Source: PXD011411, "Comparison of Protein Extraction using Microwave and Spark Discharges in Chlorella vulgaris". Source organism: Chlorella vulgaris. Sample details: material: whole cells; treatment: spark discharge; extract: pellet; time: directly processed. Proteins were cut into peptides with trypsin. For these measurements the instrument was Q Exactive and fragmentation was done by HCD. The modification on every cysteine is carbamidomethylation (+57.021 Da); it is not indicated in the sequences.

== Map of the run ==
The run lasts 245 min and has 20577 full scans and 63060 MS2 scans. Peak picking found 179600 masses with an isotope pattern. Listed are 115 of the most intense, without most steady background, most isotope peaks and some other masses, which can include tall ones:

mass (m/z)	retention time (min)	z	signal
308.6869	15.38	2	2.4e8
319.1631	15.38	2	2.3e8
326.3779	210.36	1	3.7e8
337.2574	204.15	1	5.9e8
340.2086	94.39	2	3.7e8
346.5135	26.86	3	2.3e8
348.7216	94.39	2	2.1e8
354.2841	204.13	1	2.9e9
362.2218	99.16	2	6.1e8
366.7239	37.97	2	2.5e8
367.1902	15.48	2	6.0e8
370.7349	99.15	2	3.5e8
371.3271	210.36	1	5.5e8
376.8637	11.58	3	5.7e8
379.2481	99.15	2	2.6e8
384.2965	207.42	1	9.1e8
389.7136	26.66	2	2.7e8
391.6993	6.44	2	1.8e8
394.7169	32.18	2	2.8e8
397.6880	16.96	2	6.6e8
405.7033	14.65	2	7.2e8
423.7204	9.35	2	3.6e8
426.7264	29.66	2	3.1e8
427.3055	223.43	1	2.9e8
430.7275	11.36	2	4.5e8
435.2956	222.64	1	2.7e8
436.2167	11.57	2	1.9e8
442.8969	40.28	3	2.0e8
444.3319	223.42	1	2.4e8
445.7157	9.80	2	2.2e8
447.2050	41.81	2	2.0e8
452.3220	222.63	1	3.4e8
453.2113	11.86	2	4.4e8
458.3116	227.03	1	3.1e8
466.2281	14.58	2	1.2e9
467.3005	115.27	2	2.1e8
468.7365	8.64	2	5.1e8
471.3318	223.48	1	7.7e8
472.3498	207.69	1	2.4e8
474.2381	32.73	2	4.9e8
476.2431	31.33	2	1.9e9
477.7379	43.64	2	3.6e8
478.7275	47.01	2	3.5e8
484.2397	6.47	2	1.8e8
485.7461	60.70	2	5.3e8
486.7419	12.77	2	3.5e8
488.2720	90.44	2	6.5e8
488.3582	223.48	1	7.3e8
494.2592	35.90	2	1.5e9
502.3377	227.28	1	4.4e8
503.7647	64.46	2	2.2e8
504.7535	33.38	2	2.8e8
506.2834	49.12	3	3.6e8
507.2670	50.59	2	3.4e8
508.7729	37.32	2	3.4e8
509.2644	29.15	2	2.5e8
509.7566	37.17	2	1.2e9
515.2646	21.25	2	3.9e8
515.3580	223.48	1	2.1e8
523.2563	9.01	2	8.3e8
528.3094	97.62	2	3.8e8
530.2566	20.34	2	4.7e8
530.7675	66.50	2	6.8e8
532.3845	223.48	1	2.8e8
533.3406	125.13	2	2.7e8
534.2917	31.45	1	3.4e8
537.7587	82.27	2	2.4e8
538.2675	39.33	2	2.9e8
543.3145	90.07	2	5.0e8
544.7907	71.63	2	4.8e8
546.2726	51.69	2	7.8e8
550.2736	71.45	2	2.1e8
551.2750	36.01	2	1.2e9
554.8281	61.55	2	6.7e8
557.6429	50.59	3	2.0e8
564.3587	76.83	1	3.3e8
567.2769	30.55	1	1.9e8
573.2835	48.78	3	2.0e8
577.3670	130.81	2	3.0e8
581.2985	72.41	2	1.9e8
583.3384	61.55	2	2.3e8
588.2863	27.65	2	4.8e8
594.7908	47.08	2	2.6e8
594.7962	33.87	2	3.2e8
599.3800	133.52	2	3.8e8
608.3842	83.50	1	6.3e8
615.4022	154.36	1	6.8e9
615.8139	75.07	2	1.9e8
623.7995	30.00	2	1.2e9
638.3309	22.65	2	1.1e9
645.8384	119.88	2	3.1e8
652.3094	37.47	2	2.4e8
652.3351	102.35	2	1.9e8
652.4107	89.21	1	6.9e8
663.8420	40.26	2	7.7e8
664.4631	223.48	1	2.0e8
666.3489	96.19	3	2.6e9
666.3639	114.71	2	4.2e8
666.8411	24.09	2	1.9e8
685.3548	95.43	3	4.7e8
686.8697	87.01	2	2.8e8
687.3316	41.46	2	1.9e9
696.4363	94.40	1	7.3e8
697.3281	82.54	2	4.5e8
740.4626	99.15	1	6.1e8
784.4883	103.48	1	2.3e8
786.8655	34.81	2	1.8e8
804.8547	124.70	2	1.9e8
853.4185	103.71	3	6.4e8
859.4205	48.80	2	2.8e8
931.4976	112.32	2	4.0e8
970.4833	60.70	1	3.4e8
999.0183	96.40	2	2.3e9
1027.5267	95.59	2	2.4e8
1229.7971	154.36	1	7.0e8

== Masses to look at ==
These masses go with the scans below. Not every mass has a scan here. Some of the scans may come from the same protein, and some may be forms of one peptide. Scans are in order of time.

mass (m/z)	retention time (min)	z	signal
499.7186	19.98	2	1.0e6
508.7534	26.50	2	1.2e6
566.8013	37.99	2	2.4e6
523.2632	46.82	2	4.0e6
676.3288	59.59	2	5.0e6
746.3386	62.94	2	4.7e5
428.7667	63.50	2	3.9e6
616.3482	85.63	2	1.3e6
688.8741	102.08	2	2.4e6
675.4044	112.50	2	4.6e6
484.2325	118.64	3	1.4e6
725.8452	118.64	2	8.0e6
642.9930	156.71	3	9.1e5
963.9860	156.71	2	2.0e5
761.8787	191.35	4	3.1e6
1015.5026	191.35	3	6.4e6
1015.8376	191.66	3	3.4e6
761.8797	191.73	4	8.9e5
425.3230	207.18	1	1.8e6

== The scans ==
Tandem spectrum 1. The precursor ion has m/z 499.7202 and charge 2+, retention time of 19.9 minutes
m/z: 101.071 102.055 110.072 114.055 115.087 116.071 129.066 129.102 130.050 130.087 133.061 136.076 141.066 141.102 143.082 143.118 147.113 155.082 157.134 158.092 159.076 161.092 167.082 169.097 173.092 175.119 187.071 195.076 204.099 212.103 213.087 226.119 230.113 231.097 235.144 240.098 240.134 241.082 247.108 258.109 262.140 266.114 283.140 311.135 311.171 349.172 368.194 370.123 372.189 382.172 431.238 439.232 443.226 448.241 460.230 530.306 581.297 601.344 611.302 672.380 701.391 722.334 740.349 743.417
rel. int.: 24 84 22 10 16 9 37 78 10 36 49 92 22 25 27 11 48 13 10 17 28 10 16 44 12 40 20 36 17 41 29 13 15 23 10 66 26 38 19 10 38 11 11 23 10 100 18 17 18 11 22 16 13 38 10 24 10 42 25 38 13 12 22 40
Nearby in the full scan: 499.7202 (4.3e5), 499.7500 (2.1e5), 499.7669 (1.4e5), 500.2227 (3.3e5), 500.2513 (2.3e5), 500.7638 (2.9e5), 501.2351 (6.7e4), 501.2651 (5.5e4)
Putative peptide: EEEYVSDK
Reliability: 0.99
Alternatives: none found
Matched peaks:
102.055 → a1+
129.102 → y1-H2O+
130.087 → y1-NH3+
136.076 → Imm-Y
147.113 → y1+
231.097 → a2+
241.082 → b2-H2O+
262.140 → y2+
349.172 → y3+
370.123 → b3-H2O+
448.241 → y4+
611.302 → y5+
722.334 → y6-H2O+
740.349 → y6+

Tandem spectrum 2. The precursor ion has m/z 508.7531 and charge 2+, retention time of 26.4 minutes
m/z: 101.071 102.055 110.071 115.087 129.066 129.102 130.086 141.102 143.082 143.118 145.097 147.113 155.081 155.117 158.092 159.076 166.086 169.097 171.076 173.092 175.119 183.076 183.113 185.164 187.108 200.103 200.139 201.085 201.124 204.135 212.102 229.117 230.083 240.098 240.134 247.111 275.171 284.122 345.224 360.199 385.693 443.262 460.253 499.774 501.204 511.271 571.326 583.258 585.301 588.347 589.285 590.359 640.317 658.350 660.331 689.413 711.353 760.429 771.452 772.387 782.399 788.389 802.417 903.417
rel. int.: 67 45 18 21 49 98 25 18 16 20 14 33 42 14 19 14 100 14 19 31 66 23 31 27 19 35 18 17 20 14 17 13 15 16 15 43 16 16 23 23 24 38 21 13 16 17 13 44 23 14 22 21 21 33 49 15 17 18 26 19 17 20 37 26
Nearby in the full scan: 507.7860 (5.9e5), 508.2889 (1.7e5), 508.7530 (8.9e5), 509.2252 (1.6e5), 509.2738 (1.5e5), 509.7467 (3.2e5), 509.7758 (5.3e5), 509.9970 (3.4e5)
Putative peptide: LDQAEDAVR
Reliability: 0.99
Alternatives: none found
Matched peaks:
101.071 → Imm-Q
102.055 → Imm-E
158.092 → y1-NH3+
175.119 → y1+
201.124 → a2+
229.117 → b2+
345.224 → y3+
385.693 → y7-H2O++
460.253 → y4+
660.331 → y6+
788.389 → y7+
903.417 → y8+

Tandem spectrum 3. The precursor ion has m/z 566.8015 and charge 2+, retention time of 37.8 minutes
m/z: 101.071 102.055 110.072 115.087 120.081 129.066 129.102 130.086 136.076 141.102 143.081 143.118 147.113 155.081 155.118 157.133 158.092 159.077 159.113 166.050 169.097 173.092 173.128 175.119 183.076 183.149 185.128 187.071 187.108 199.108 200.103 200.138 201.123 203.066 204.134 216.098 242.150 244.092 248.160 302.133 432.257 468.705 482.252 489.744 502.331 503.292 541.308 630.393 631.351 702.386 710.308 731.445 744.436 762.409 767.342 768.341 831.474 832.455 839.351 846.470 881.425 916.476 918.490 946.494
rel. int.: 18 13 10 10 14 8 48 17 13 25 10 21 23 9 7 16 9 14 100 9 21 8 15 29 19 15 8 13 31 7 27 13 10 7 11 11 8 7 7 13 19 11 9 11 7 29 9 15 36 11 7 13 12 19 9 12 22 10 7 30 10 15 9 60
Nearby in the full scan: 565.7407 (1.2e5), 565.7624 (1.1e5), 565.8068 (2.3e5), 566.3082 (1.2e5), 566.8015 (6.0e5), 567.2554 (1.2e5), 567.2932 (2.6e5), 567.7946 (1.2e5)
Putative peptide: SVDSLQAGTVR
Reliability: 0.99
Alternatives: none found
Matched peaks:
101.071 → Imm-Q
158.092 → y1-NH3+
159.113 → a2+
169.097 → b2-H2O+
175.119 → y1+
187.108 → b2+
302.133 → b3+
432.257 → y4+
503.292 → y5+
631.351 → y6+
744.436 → y7+
831.474 → y8+
946.494 → y9+

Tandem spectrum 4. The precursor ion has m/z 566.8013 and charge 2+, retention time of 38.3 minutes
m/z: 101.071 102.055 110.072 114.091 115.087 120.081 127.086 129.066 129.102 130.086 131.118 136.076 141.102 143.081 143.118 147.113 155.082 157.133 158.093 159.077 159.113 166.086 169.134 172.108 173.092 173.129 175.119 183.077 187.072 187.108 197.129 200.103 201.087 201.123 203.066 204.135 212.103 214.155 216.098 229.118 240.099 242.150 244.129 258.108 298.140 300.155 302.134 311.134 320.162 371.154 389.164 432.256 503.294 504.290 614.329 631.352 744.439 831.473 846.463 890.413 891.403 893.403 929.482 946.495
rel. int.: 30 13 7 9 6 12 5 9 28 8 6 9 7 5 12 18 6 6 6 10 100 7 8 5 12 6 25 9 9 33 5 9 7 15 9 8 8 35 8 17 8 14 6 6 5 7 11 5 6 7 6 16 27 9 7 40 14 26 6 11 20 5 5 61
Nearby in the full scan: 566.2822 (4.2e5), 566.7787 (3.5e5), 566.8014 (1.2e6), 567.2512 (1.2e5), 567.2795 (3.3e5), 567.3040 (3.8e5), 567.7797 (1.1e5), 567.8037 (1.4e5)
The same precursor as scan 3. The peaks in common include scan 3's b3+, y1+, y4+, y5+, y6+, y7+, y8+ and y9+.
Putative peptide: SVDSLQAGTVR
Reliability: 0.99
Alternatives: none found
Matched peaks:
101.071 → Imm-Q
129.066 → int(AG)
158.093 → y1-NH3+
159.077 → int(GT)
159.113 → a2+
172.108 → int(QA-CO)
173.129 → int(SL-CO)
175.119 → y1+
187.108 → b2+
200.103 → int(QA)
201.123 → int(SL)
203.066 → int(DS)
214.155 → int(LQ-CO)
242.150 → int(LQ)
302.134 → b3+
371.154 → b4-H2O+
389.164 → b4+
432.256 → y4+
503.294 → y5+
614.329 → y6-NH3+
631.352 → y6+
744.439 → y7+
831.473 → y8+
946.495 → y9+

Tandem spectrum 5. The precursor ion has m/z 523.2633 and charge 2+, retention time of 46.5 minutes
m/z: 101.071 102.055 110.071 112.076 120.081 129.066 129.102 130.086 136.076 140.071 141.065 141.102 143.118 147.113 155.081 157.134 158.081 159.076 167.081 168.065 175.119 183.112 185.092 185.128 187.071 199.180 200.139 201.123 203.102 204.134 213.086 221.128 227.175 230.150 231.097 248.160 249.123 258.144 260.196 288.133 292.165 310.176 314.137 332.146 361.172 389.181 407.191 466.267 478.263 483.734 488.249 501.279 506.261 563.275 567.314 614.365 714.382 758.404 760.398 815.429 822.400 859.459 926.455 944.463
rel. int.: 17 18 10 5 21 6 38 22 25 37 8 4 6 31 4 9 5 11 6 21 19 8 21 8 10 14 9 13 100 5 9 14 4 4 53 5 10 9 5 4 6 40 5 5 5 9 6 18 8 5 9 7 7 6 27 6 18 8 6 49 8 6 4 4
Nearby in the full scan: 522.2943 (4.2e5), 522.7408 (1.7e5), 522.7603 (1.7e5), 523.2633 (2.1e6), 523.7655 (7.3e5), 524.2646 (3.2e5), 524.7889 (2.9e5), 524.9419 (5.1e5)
Putative peptide: TETFTGVYK
Reliability: 0.99
Alternatives: none found
Matched peaks:
102.055 → Imm-E
120.081 → Imm-F
129.102 → y1-H2O+
130.086 → y1-NH3+
136.076 → Imm-Y
141.065 → int(TG-H2O)
147.113 → y1+
159.076 → int(TG)
203.102 → a2+
213.086 → b2-H2O+
221.128 → int(TF-CO)
231.097 → b2+
249.123 → int(TF)
258.144 → int(TGV)
292.165 → y2-H2O+
310.176 → y2+
314.137 → b3-H2O+
332.146 → b3+
407.191 → int(TFTG)
466.267 → y4+
567.314 → y5+
714.382 → y6+
815.429 → y7+
926.455 → y8-H2O+
944.463 → y8+

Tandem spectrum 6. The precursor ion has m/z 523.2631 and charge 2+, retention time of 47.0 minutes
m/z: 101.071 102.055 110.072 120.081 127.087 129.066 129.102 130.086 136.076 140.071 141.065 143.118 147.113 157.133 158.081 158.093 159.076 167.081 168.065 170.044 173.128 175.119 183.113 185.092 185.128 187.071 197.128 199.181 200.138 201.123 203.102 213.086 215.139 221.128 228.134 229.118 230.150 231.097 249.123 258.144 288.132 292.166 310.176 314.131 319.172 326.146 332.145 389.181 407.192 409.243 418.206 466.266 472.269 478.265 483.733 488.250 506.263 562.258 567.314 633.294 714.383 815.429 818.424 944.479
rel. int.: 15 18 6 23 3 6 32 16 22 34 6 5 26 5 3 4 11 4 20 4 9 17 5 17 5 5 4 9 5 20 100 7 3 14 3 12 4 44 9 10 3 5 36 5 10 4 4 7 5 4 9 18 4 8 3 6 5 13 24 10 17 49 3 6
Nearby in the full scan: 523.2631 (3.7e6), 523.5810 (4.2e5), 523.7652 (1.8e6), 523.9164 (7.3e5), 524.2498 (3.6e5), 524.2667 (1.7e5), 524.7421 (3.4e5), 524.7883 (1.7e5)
Same precursor as scan 5. Recurring here: that scan's b3+, y1+, y2+, y4+, y5+, y6+, y7+ and y8+.
Putative peptide: TETFTGVYK
Reliability: 0.99
Alternatives: none found
Matched peaks:
102.055 → Imm-E
120.081 → Imm-F
129.102 → y1-H2O+
130.086 → y1-NH3+
136.076 → Imm-Y
141.065 → int(TG-H2O)
147.113 → y1+
159.076 → int(TG)
203.102 → a2+
213.086 → b2-H2O+
221.128 → int(TF-CO)
231.097 → b2+
249.123 → int(TF)
258.144 → int(TGV)
292.166 → y2-H2O+
310.176 → y2+
314.131 → b3-H2O+
332.145 → b3+
407.192 → int(TFTG)
409.243 → y3+
466.266 → y4+
567.314 → y5+
714.383 → y6+
815.429 → y7+
944.479 → y8+

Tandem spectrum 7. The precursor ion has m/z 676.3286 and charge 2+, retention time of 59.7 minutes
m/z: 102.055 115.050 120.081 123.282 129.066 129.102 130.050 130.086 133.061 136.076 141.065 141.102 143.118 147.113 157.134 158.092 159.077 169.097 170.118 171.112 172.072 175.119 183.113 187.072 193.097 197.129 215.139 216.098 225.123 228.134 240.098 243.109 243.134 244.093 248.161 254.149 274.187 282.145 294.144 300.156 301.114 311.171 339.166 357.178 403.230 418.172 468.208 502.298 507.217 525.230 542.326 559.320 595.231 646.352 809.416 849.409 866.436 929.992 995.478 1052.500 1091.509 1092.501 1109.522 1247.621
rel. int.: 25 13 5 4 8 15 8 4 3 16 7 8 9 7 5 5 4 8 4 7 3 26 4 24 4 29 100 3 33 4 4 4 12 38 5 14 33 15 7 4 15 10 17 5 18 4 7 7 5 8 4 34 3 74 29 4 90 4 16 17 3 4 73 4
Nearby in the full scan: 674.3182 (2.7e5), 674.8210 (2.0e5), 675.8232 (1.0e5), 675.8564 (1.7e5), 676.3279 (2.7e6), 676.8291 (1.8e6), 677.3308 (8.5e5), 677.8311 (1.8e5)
Putative peptide: ELGGEGYSGVEVR
Reliability: 0.99
Alternatives: none found
Matched peaks:
102.055 → a1+
115.050 → int(GG)
136.076 → Imm-Y
143.118 → int(LG-CO)
158.092 → y1-NH3+
159.077 → int(GE-CO)
171.112 → int(LG)
175.119 → y1+
187.072 → int(GE)
215.139 → a2+
225.123 → b2-H2O+
228.134 → int(LGG)
243.134 → b2+
244.093 → int(GGE)
274.187 → y2+
282.145 → b3-H2O+
300.156 → b3+
301.114 → int(GGEG)
339.166 → b4-H2O+
357.178 → b4+
403.230 → y3+
468.208 → b5-H2O+
502.298 → y4+
525.230 → b6-H2O+
559.320 → y5+
646.352 → y6+
809.416 → y7+
849.409 → y8-NH3+
866.436 → y8+
995.478 → y9+
1052.500 → y10+
1091.509 → y11-H2O+
1092.501 → y11-NH3+
1109.522 → y11+

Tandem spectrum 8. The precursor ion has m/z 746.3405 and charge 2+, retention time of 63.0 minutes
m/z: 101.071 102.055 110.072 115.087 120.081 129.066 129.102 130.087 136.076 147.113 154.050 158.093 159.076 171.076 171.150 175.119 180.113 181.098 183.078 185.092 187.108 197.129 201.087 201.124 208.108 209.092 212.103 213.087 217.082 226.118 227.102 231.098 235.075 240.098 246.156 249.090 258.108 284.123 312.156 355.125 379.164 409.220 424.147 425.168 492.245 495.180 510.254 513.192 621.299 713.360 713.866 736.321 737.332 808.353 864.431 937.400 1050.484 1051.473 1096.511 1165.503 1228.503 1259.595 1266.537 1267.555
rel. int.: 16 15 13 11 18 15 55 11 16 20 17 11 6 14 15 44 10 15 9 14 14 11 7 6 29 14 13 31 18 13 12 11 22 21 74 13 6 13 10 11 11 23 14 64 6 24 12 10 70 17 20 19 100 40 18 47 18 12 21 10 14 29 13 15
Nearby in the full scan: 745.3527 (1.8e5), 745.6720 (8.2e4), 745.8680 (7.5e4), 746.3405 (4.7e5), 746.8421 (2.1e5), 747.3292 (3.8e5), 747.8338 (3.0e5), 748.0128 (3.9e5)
Putative peptide: QPTDIEADNFDAR
Reliability: 0.99
Alternatives: none found
Matched peaks:
101.071 → a1+
102.055 → Imm-E
120.081 → Imm-F
158.093 → y1-NH3+
175.119 → y1+
208.108 → b2-H2O+
209.092 → b2-NH3+
226.118 → b2+
246.156 → y2+
425.168 → b4-NH3+
808.353 → y7+
937.400 → y8+
1050.484 → y9+
1165.503 → y10+
1228.503 → b11-H2O+

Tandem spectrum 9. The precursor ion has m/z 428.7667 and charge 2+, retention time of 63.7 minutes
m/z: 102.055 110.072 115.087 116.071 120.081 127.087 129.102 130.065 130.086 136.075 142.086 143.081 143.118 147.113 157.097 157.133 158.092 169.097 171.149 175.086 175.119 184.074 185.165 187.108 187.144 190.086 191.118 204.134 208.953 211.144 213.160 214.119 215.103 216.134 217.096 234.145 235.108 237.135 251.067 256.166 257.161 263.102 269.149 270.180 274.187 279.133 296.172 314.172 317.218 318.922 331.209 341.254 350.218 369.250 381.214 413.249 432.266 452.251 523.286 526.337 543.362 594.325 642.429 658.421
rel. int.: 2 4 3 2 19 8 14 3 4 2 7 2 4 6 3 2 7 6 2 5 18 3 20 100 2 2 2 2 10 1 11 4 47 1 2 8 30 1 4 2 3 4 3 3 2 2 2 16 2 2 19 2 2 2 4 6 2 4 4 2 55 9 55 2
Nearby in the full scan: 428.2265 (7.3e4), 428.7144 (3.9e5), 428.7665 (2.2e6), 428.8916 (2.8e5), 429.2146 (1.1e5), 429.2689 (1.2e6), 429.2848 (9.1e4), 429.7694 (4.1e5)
Putative peptide: DVVIVGVR
Reliability: 0.75
Alternatives: none found
Matched peaks:
129.102 → int(VG-CO)
157.097 → int(VG)
158.092 → y1-NH3+
175.119 → y1+
185.165 → int(VI-CO)
187.108 → a2+
213.160 → int(VI)
215.103 → b2+
256.166 → int(VGV)
257.161 → y2-NH3+
270.180 → int(IVG)
274.187 → y2+
314.172 → b3+
331.209 → y3+
369.250 → int(VIVG)
413.249 → y4-NH3+
526.337 → y5-NH3+
543.362 → y5+
642.429 → y6+
Likely also present: DFAAAFSK, charge 2, m/z 428.71; its peaks: y1+ 147.113, y2+ 234.145, b2+ 263.102, y3+ 381.214, y4+ 452.251, y5+ 523.286, y6+ 594.325

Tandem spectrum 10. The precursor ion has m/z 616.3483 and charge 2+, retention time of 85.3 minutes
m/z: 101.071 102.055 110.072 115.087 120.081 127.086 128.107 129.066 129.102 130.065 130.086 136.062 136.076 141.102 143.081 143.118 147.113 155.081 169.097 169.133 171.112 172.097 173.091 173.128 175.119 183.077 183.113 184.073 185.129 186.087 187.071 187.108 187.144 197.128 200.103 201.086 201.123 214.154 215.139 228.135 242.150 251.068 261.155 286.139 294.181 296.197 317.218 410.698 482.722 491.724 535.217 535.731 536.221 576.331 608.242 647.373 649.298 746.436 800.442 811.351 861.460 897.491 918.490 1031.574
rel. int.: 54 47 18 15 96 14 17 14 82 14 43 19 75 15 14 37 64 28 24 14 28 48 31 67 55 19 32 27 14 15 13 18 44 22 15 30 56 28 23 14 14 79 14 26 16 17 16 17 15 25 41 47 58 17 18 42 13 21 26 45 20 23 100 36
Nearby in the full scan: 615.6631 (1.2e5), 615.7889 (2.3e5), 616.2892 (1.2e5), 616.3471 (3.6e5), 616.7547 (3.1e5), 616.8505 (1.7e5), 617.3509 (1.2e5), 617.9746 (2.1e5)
Putative peptide: VTIGDVASTAGLK
Reliability: 0.99
Alternatives: none found
Matched peaks:
129.102 → y1-H2O+
130.086 → y1-NH3+
147.113 → y1+
173.128 → a2+
183.113 → b2-H2O+
201.123 → b2+
242.150 → int(AGL)
286.139 → int(IGD)
296.197 → b3-H2O+
317.218 → y3+
576.331 → y6+
647.373 → y7+
746.436 → y8+
861.460 → y9+
918.490 → y10+
1031.574 → y11+

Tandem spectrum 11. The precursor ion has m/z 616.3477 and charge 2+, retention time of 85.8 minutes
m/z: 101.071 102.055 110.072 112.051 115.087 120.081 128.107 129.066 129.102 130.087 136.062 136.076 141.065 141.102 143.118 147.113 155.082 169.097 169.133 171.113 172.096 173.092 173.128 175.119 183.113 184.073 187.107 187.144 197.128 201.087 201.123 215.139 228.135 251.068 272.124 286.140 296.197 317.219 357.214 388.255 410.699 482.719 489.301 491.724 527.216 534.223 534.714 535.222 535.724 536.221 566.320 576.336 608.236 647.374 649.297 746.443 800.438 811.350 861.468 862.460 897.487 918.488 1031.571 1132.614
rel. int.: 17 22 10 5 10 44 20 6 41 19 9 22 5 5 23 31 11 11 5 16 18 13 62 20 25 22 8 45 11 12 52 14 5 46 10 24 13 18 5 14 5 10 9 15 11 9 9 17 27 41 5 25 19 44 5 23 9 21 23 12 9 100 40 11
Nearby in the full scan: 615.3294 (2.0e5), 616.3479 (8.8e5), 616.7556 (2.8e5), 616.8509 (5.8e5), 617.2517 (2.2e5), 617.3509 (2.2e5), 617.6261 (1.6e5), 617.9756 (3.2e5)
Same precursor as scan 10. Recurring here: that scan's y1+, y3+, y6+, y7+, y8+, y9+, y10+ and y11+.
Putative peptide: VTIGDVASTAGLK
Reliability: 0.99
Alternatives: none found
Matched peaks:
101.071 → int(AG-CO)
129.066 → int(AG)
129.102 → y1-H2O+
130.087 → y1-NH3+
143.118 → int(IG-CO)
147.113 → y1+
155.082 → int(TA-H2O)
171.113 → int(IG)
173.092 → int(TA)
173.128 → a2+
183.113 → b2-H2O+
187.144 → int(TI-CO)
197.128 → int(TI-H2O)
201.123 → b2+
215.139 → int(TI)
272.124 → int(GDV)
286.140 → int(IGD)
296.197 → b3-H2O+
317.219 → y3+
388.255 → y4+
489.301 → y5+
576.336 → y6+
647.374 → y7+
746.443 → y8+
861.468 → y9+
918.488 → y10+
1031.571 → y11+
1132.614 → y12+

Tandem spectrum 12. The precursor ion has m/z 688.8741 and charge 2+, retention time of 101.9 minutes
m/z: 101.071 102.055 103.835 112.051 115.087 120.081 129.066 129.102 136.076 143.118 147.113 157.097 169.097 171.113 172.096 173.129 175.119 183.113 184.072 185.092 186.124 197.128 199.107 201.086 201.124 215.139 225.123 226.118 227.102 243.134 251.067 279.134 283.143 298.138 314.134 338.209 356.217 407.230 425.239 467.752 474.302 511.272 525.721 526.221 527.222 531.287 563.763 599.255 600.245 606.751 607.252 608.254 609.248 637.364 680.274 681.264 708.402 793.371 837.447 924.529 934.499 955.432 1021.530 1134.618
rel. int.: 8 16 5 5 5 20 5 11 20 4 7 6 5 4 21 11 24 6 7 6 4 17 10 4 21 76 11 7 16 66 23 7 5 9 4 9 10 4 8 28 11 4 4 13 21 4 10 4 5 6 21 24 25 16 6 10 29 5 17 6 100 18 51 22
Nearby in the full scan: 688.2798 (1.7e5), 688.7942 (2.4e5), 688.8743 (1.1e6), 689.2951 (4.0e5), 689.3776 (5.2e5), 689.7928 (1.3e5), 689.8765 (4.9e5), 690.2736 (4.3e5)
Putative peptide: ELLSPEAYSVLR
Reliability: 0.99
Alternatives: none found
Matched peaks:
102.055 → a1+
136.076 → Imm-Y
157.097 → int(SP-CO)
173.129 → int(LS-CO)
175.119 → y1+
183.113 → int(LS-H2O)
185.092 → int(SP)
199.107 → int(PE-CO)
201.086 → int(EA)
201.124 → int(LS)
215.139 → a2+
225.123 → b2-H2O+
227.102 → int(PE)
243.134 → b2+
298.138 → int(PEA)
314.134 → int(SPE)
338.209 → b3-H2O+
356.217 → b3+
425.239 → b4-H2O+
467.752 → y8++
474.302 → y4+
511.272 → y9++
637.364 → y5+
708.402 → y6+
837.447 → y7+
934.499 → y8+
1021.530 → y9+
1134.618 → y10+

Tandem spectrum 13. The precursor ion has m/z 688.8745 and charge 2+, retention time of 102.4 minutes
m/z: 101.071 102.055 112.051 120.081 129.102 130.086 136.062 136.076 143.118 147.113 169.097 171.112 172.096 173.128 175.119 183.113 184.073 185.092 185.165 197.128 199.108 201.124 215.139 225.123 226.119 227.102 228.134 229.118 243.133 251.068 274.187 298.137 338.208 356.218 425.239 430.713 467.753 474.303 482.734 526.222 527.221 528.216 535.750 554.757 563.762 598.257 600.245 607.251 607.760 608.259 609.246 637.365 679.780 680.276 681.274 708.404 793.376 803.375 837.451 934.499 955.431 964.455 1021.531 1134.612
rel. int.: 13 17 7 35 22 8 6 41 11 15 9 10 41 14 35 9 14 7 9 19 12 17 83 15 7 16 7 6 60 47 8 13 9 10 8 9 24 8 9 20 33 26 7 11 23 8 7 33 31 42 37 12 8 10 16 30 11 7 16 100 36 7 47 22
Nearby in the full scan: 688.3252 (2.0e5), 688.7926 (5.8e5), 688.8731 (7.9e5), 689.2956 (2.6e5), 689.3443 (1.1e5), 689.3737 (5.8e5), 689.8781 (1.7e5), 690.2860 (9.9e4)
Same precursor as scan 12. Recurring here: that scan's y4+, y5+, y6+, y7+, y8+, y8++, y9+ and y10+.
Putative peptide: ELLSPEAYSVLR
Reliability: 0.99
Alternatives: none found
Matched peaks:
102.055 → a1+
136.076 → Imm-Y
173.128 → int(LS-CO)
175.119 → y1+
183.113 → int(LS-H2O)
185.092 → int(SP)
199.108 → int(PE-CO)
201.124 → int(LS)
215.139 → a2+
225.123 → b2-H2O+
227.102 → int(PE)
243.133 → b2+
338.208 → b3-H2O+
356.218 → b3+
425.239 → b4-H2O+
467.753 → y8++
474.303 → y4+
637.365 → y5+
708.404 → y6+
837.451 → y7+
934.499 → y8+
1021.531 → y9+
1134.612 → y10+

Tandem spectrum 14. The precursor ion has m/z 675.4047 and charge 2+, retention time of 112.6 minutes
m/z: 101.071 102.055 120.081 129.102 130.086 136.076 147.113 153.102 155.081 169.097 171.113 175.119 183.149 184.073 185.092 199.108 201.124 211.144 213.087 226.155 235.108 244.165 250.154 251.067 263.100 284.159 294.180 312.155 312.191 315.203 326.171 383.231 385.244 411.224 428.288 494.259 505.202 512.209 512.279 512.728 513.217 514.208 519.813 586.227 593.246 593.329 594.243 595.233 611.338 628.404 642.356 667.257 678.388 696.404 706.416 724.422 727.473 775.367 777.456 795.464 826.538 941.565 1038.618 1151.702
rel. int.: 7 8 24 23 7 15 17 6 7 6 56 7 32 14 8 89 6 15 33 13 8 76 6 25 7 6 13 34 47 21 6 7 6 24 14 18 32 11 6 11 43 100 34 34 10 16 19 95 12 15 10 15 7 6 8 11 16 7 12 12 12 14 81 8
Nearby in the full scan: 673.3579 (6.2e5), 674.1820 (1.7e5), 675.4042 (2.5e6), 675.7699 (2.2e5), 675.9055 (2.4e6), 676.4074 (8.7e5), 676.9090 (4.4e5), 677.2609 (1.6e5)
Putative peptide: TPLPDVVTVLAPK
Reliability: 0.99
Alternatives: none found
Matched peaks:
129.102 → y1-H2O+
130.086 → y1-NH3+
147.113 → y1+
171.113 → a2+
199.108 → b2+
226.155 → y2-H2O+
244.165 → y2+
294.180 → b3-H2O+
312.155 → int(PDV)
312.191 → b3+
315.203 → y3+
326.171 → int(LPD)
385.244 → int(TVLA)
411.224 → int(PDVV)
428.288 → y4+
519.813 → y10++
611.338 → int(PDVVTV)
628.404 → y6+
727.473 → y7+
826.538 → y8+
941.565 → y9+
1038.618 → y10+
1151.702 → y11+

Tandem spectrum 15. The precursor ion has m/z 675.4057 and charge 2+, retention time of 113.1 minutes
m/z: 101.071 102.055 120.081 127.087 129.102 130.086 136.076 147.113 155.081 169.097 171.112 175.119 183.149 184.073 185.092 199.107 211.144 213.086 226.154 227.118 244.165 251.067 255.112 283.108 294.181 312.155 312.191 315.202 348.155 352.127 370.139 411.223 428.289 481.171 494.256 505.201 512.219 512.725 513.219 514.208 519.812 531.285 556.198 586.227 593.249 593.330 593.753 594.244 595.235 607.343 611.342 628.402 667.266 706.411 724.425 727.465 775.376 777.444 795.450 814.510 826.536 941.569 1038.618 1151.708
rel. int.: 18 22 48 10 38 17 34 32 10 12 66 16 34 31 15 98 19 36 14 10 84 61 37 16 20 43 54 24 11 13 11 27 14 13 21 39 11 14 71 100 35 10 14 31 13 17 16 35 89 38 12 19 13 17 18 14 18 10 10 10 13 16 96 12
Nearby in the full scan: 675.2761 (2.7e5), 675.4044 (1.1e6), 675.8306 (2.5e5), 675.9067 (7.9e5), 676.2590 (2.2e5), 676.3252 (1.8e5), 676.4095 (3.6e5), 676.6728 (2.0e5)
Same precursor as scan 14. Recurring here: scan 14's y4+, y6+, y7+, y8+, y9+, y10+, y10++ and y11+.
Putative peptide: TPLPDVVTVLAPK
Reliability: 0.99
Alternatives: none found
Matched peaks:
129.102 → y1-H2O+
130.086 → y1-NH3+
147.113 → y1+
171.112 → a2+
199.107 → b2+
226.154 → y2-H2O+
244.165 → y2+
294.181 → b3-H2O+
312.155 → int(PDV)
312.191 → b3+
315.202 → y3+
411.223 → int(PDVV)
428.289 → y4+
519.812 → y10++
611.342 → int(PDVVTV)
628.402 → y6+
727.465 → y7+
826.536 → y8+
941.569 → y9+
1038.618 → y10+
1151.708 → y11+

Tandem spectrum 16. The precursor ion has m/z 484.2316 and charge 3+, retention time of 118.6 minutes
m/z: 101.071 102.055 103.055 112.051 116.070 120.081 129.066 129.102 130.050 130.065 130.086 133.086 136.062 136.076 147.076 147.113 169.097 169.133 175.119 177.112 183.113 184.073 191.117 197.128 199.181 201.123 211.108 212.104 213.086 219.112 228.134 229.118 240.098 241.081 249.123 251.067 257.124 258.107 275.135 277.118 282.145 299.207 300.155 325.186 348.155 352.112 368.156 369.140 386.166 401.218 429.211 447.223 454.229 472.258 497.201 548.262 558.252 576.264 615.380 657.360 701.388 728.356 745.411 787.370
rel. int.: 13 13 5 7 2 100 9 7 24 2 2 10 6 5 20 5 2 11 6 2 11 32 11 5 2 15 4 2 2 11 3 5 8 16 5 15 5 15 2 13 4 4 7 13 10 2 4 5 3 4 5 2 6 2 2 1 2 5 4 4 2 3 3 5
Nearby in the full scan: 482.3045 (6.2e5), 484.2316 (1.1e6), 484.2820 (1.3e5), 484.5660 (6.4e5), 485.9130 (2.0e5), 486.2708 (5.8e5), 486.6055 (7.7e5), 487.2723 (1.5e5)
Putative peptide: EVAFEFPVQEQQ
Reliability: 0.99
Alternatives: none found
Matched peaks:
101.071 → Imm-Q
102.055 → a1+
120.081 → Imm-F
129.066 → y1-H2O+
130.050 → y1-NH3+
147.076 → y1+
169.133 → int(PV-CO)
191.117 → int(AF-CO)
197.128 → int(PV)
201.123 → a2+
211.108 → b2-H2O+
219.112 → int(AF)
228.134 → int(VQ)
229.118 → b2+
249.123 → int(FE-CO)
257.124 → y2-H2O+
258.107 → y2-NH3+
275.135 → y2+
277.118 → int(FE)
282.145 → b3-H2O+
300.155 → b3+
325.186 → int(PVQ)
348.155 → int(AFE)
386.166 → y3-H2O+
429.211 → b4-H2O+
447.223 → b4+
454.229 → int(PVQE)
472.258 → int(FPVQ)
558.252 → b5-H2O+
576.264 → b5+
728.356 → y6+

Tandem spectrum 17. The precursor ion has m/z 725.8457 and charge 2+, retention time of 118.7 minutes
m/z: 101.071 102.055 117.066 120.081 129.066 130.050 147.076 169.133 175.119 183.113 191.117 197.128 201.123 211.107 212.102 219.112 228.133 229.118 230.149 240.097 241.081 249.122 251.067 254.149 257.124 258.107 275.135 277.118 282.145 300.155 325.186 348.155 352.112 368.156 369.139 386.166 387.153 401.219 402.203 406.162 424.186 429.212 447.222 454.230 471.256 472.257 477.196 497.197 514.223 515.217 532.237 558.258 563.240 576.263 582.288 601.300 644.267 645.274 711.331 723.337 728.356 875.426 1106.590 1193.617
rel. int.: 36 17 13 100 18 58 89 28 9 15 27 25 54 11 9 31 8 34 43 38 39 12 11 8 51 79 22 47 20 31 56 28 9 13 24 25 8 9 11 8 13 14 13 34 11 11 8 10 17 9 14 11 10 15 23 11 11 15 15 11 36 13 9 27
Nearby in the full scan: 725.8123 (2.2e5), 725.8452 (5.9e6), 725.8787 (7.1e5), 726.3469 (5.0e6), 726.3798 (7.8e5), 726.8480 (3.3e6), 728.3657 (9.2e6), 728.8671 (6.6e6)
Same neutral mass as scan 16, at another charge and at about the same time. Recurring here: scan 16's b2+, b3+, b4+, b5+, y1+, y2+ and y6+.
Putative peptide: EVAFEFPVQEQQ
Reliability: 0.99
Alternatives: none found
Matched peaks:
101.071 → Imm-Q
102.055 → a1+
120.081 → Imm-F
129.066 → y1-H2O+
130.050 → y1-NH3+
147.076 → y1+
169.133 → int(PV-CO)
191.117 → int(AF-CO)
197.128 → int(PV)
201.123 → a2+
211.107 → b2-H2O+
219.112 → int(AF)
228.133 → int(VQ)
229.118 → b2+
249.122 → int(FE-CO)
257.124 → y2-H2O+
258.107 → y2-NH3+
275.135 → y2+
277.118 → int(FE)
282.145 → b3-H2O+
300.155 → b3+
325.186 → int(PVQ)
348.155 → int(AFE)
386.166 → y3-H2O+
387.153 → y3-NH3+
424.186 → int(FEF)
429.212 → b4-H2O+
447.222 → b4+
454.230 → int(PVQE)
472.257 → int(FPVQ)
514.223 → y4-H2O+
532.237 → y4+
558.258 → b5-H2O+
576.263 → b5+
582.288 → int(PVQEQ)
711.331 → y6-NH3+
723.337 → b6+
728.356 → y6+
875.426 → y7+

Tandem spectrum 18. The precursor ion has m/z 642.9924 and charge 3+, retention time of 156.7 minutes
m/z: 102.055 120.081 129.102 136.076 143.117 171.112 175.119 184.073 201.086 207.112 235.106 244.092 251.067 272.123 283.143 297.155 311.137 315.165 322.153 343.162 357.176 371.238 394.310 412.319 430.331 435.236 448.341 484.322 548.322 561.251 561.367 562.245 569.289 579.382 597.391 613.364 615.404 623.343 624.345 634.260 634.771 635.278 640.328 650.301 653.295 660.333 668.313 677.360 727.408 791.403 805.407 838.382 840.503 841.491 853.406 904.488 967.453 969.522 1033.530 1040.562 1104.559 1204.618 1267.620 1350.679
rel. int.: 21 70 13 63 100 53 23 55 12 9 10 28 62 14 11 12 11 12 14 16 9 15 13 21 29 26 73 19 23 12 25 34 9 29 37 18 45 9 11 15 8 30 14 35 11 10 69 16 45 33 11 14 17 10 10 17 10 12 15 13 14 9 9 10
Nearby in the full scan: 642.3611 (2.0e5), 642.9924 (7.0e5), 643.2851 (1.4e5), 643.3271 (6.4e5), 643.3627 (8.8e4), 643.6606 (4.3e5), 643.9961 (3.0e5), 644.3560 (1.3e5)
Putative peptide: AVADGVFYAELNELLM(+15.99)R
Reliability: 0.99
Alternatives: none found
Matched peaks:
102.055 → Imm-E
120.081 → Imm-F
136.076 → Imm-Y
143.117 → a2+
171.112 → b2+
175.119 → y1+
244.092 → int(ADG)
272.123 → int(DGV)
322.153 → y2+
343.162 → int(VADG)
357.176 → b4+
371.238 → y3-CH4SO+
435.236 → y3+
484.322 → y4-CH4SO+
548.322 → y4+
613.364 → y5-CH4SO+
660.333 → b7+
677.360 → y5+
727.408 → y6-CH4SO+
791.403 → y6+
904.488 → y7+
1033.530 → y8+
1104.559 → y9+
1267.620 → y10+

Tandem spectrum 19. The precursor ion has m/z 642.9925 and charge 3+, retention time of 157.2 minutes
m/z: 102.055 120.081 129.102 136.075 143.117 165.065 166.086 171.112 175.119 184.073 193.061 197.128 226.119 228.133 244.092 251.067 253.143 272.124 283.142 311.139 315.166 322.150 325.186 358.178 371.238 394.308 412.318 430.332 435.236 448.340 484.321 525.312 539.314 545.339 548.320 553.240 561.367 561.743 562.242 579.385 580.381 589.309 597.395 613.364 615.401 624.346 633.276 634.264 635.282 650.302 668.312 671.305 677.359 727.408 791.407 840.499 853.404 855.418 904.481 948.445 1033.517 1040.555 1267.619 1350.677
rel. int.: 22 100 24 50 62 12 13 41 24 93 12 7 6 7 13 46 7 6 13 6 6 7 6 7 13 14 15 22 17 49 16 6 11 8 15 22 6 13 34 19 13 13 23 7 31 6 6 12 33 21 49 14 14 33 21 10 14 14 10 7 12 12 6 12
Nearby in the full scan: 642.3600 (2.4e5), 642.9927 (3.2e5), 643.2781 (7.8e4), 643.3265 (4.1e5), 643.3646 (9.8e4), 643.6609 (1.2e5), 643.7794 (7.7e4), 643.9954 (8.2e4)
Same precursor as scan 18. The peaks in common include that scan's y2+, y3+, y4+, y5+, y6+, y7+, y8+ and y10+.
Putative peptide: AVADGVFYAELNELLM(+15.99)R
Reliability: 0.99
Alternatives: none found
Matched peaks:
102.055 → Imm-E
120.081 → Imm-F
136.075 → Imm-Y
143.117 → a2+
171.112 → b2+
175.119 → y1+
244.092 → int(ADG)
272.124 → int(DGV)
322.150 → y2+
371.238 → y3-CH4SO+
435.236 → y3+
484.321 → y4-CH4SO+
548.320 → y4+
613.364 → y5-CH4SO+
677.359 → y5+
727.408 → y6-CH4SO+
791.407 → y6+
904.481 → y7+
1033.517 → y8+
1267.619 → y10+

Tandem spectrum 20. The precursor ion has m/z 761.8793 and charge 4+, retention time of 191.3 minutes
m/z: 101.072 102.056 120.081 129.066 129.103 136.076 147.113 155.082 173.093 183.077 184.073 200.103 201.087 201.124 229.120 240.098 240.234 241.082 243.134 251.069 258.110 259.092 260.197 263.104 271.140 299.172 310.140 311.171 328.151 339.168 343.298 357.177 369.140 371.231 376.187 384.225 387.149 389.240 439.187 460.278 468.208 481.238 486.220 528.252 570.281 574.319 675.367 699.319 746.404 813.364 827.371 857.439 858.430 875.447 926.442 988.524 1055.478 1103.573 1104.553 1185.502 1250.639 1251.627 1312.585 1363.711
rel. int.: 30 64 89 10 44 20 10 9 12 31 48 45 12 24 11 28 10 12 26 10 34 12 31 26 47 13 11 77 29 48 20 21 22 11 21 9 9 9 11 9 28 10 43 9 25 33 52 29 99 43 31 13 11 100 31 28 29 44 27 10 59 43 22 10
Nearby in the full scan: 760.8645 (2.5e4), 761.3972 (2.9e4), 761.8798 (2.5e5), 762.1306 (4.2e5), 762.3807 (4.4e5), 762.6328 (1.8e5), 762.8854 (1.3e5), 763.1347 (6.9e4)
Putative peptide: EAGVEPTELEEQVAQALFDLEATNAELK
Reliability: 0.99
Alternatives: none found
Matched peaks:
101.072 → Imm-Q
102.056 → a1+
120.081 → Imm-F
129.066 → int(AG)
129.103 → y1-H2O+
147.113 → y1+
173.093 → a2+
183.077 → b2-H2O+
200.103 → int(AQ)
201.087 → b2+
201.124 → int(VE-CO)
229.120 → int(VE)
240.098 → b3-H2O+
241.082 → int(EE-H2O)
243.134 → int(EL)
258.110 → b3+
259.092 → int(EE)
260.197 → y2+
263.104 → int(FD)
271.140 → int(AQA)
299.172 → int(QVA)
310.140 → int(EPT-H2O)
328.151 → int(EPT)
339.168 → b4-H2O+
357.177 → b4+
369.140 → int(EEQ-H2O)
371.231 → y3-H2O+
376.187 → int(LFD)
384.225 → int(AQAL)
387.149 → int(EEQ)
389.240 → y3+
460.278 → y4+
468.208 → b5-H2O+
486.220 → b5+
570.281 → int(PTELE)
574.319 → y5+
675.367 → y6+
699.319 → int(PTELEE)
746.404 → y7+
813.364 → b8+
857.439 → y8-H2O+
858.430 → y8-NH3+
875.447 → y8+
926.442 → b9+
988.524 → y9+
1055.478 → b10+
1250.639 → y11+
1312.585 → b12+
1363.711 → y12+

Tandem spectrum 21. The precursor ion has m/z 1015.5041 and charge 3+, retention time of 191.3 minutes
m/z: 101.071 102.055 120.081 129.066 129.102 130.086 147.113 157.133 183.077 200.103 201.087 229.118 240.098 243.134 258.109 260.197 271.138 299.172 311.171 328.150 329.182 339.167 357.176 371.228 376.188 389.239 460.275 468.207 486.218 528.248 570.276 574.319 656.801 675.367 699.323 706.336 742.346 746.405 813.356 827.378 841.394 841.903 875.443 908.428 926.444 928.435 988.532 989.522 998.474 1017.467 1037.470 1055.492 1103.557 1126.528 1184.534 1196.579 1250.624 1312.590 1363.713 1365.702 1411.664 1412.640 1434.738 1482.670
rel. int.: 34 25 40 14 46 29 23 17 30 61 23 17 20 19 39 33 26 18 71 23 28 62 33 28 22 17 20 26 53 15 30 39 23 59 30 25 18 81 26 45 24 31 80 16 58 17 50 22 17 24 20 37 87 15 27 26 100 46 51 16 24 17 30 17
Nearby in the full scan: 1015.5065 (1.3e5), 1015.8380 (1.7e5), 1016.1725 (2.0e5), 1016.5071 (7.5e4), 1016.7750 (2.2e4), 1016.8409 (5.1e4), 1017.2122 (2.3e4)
The same neutral mass as scan 20, in a different charge state and at about the same time. Shared peaks include that scan's y4+, y5+, y6+, y7+, y8+, y9+, y11+ and y12+.
Putative peptide: EAGVEPTELEEQVAQALFDLEATNAELK
Reliability: 0.99
Alternatives: none found
Matched peaks:
101.071 → Imm-Q
102.055 → a1+
120.081 → Imm-F
129.066 → int(AG)
129.102 → y1-H2O+
130.086 → y1-NH3+
147.113 → y1+
183.077 → b2-H2O+
200.103 → int(AQ)
201.087 → b2+
229.118 → int(VE)
240.098 → b3-H2O+
243.134 → int(EL)
258.109 → b3+
260.197 → y2+
271.138 → int(AQA)
299.172 → int(QVA)
328.150 → int(EPT)
329.182 → y6-H2O++
339.167 → b4-H2O+
357.176 → b4+
371.228 → y3-H2O+
376.188 → int(LFD)
389.239 → y3+
460.275 → y4+
468.207 → b5-H2O+
486.218 → b5+
570.276 → int(PTELE)
574.319 → y5+
675.367 → y6+
699.323 → int(PTELEE)
746.405 → y7+
813.356 → b8+
875.443 → y8+
908.428 → b9-H2O+
926.444 → b9+
988.532 → y9+
1037.470 → b10-H2O+
1055.492 → b10+
1103.557 → y10+
1184.534 → b11+
1250.624 → y11+
1312.590 → b12+
1363.713 → y12+
1411.664 → b13+
1434.738 → y13+

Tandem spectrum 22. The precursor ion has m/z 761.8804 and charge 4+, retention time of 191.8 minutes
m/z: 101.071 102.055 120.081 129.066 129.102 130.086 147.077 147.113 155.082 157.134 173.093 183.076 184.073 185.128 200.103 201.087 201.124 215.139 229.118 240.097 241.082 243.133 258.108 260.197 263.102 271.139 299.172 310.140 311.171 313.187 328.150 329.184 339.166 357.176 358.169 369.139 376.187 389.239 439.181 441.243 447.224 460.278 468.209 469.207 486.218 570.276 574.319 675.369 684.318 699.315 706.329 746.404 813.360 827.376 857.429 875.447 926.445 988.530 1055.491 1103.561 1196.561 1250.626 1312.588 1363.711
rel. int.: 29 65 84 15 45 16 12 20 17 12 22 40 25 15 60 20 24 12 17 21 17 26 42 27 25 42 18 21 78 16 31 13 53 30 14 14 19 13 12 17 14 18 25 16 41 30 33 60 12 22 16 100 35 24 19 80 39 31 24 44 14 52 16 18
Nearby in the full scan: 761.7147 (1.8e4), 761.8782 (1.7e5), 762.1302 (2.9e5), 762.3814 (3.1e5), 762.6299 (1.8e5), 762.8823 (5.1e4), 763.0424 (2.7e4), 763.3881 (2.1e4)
Same neutral mass as scan 21, in a different charge state and at about the same time. The peaks in common include scan 21's y5+, y6+, y7+, y8+, y9+, y10+, y11+ and y12+.
Putative peptide: EAGVEPTELEEQVAQALFDLEATNAELK
Reliability: 0.99
Alternatives: none found
Matched peaks:
101.071 → Imm-Q
102.055 → a1+
120.081 → Imm-F
129.066 → int(AG)
129.102 → y1-H2O+
130.086 → y1-NH3+
147.113 → y1+
157.134 → int(AL-CO)
173.093 → a2+
183.076 → b2-H2O+
185.128 → int(AL)
200.103 → int(AQ)
201.087 → b2+
201.124 → int(VE-CO)
215.139 → int(EL-CO)
229.118 → int(VE)
240.097 → b3-H2O+
243.133 → int(EL)
258.108 → b3+
260.197 → y2+
263.102 → int(FD)
271.139 → int(AQA)
299.172 → int(QVA)
310.140 → int(EPT-H2O)
313.187 → int(QAL)
328.150 → int(EPT)
329.184 → y6-H2O++
339.166 → b4-H2O+
357.176 → b4+
358.169 → int(ATNA)
376.187 → int(LFD)
389.239 → y3+
447.224 → int(ALFD)
460.278 → y4+
468.209 → b5-H2O+
486.218 → b5+
570.276 → int(PTELE)
574.319 → y5+
675.369 → y6+
684.318 → b7+
699.315 → int(PTELEE)
746.404 → y7+
813.360 → b8+
857.429 → y8-H2O+
875.447 → y8+
926.445 → b9+
988.530 → y9+
1055.491 → b10+
1103.561 → y10+
1250.626 → y11+
1312.588 → b12+
1363.711 → y12+

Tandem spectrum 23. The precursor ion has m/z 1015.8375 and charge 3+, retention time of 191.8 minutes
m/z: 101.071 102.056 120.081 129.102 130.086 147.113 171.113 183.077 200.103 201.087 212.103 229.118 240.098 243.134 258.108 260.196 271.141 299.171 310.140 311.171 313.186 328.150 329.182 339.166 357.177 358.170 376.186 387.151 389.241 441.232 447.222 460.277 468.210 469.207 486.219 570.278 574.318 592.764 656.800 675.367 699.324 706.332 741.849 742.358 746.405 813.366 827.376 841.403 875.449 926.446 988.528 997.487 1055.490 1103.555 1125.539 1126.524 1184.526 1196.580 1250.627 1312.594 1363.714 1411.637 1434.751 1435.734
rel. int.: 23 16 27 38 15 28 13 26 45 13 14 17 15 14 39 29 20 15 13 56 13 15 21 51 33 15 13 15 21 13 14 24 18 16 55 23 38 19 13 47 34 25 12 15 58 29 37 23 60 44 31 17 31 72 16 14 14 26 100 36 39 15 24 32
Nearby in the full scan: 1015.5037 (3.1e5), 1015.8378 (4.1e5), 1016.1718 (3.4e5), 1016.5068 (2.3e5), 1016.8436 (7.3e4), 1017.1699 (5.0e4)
Putative peptide: EAGVEPTELEEQVAQALFDLEATNAELK via the M+1 peak
Reliability: 0.99
Alternatives: none found
Matched peaks:
101.071 → Imm-Q
102.056 → a1+
120.081 → Imm-F
129.102 → y1-H2O+
130.086 → y1-NH3+
147.113 → y1+
171.113 → int(VA)
183.077 → b2-H2O+
200.103 → int(AQ)
201.087 → b2+
229.118 → int(VE)
240.098 → b3-H2O+
243.134 → int(EL)
258.108 → b3+
260.196 → y2+
271.141 → int(AQA)
299.171 → int(QVA)
310.140 → int(EPT-H2O)
313.186 → int(QAL)
328.150 → int(EPT)
329.182 → y6-H2O++
339.166 → b4-H2O+
357.177 → b4+
358.170 → int(ATNA)
376.186 → int(LFD)
387.151 → int(EEQ)
389.241 → y3+
441.232 → int(PTEL)
447.222 → int(ALFD)
460.277 → y4+
468.210 → b5-H2O+
486.219 → b5+
570.278 → int(PTELE)
574.318 → y5+
675.367 → y6+
699.324 → int(PTELEE)
746.405 → y7+
813.366 → b8+
875.449 → y8+
926.446 → b9+
988.528 → y9+
1055.490 → b10+
1103.555 → y10+
1184.526 → b11+
1250.627 → y11+
1312.594 → b12+
1363.714 → y12+
1434.751 → y13+

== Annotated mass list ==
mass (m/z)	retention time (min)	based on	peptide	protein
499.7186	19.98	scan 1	EEEYVSDK	40S ribosomal protein S3 (A0A9D4TTQ9)
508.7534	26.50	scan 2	LDQAEDAVR	Iron-sulfur cluster biosynthesis family (A0A9D4TP45)
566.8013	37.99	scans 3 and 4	SVDSLQAGTVR	Peptide-methionine (R)-S-oxide reductase (A0A9D4TH28)
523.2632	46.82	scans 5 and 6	TETFTGVYK	40S ribosomal protein S7 (A0A9D4TFR3)
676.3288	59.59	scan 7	ELGGEGYSGVEVR	40S ribosomal protein S3 (A0A9D4TTQ9)
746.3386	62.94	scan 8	QPTDIEADNFDAR	Iron-sulfur cluster biosynthesis family (A0A9D4TP45)
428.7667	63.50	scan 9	DVVIVGVR (uncertain)	40S ribosomal protein S7 (A0A9D4TFR3), if the peptide is right
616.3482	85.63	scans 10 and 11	VTIGDVASTAGLK	Iron-sulfur cluster biosynthesis family (A0A9D4TP45)
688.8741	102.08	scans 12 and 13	ELLSPEAYSVLR	Peptide-methionine (R)-S-oxide reductase (A0A9D4TH28)
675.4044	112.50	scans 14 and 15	TPLPDVVTVLAPK	40S ribosomal protein S3 (A0A9D4TTQ9)
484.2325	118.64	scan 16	EVAFEFPVQEQQ	40S ribosomal protein S7 (A0A9D4TFR3)
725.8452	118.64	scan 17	EVAFEFPVQEQQ	40S ribosomal protein S7 (A0A9D4TFR3)
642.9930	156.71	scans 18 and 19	AVADGVFYAELNELLM(+15.99)R	40S ribosomal protein S3 (A0A9D4TTQ9)
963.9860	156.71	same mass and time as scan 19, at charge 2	AVADGVFYAELNELLM(+15.99)R	40S ribosomal protein S3 (A0A9D4TTQ9)
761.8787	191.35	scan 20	EAGVEPTELEEQVAQALFDLEATNAELK	40S ribosomal protein S7 (A0A9D4TFR3)
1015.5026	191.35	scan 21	EAGVEPTELEEQVAQALFDLEATNAELK	40S ribosomal protein S7 (A0A9D4TFR3)
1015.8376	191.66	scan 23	EAGVEPTELEEQVAQALFDLEATNAELK via the M+1 peak	40S ribosomal protein S7 (A0A9D4TFR3)
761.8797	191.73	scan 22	EAGVEPTELEEQVAQALFDLEATNAELK	40S ribosomal protein S7 (A0A9D4TFR3)
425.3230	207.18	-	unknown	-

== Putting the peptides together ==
- Scans 1, 7, 14, 15, 18 and 19: 4 peptides of 40S ribosomal protein S3 (D9Q98_002542, A0A9D4TTQ9). These scans cover residues 9-38 and 200-220 of its 226 residues.
- Scans 2, 8, 10 and 11: 3 peptides of Iron-sulfur cluster biosynthesis family (D9Q98_009269, A0A9D4TP45). These scans cover residues 102-123 and 506-518 of its 552 residues.
- Scans 3, 4, 12 and 13: 2 peptides of Peptide-methionine (R)-S-oxide reductase (D9Q98_009071, A0A9D4TH28). These scans cover residues 84-94 and 102-113 of its 221 residues.
- Scans 5, 6, 16, 17, 20, 21, 22 and 23: 3 peptides of 40S ribosomal protein S7 (D9Q98_009931, A0A9D4TFR3). These scans cover residues 12-39, 168-176 and 182-193 of its 193 residues. Scan 9 may belong here too.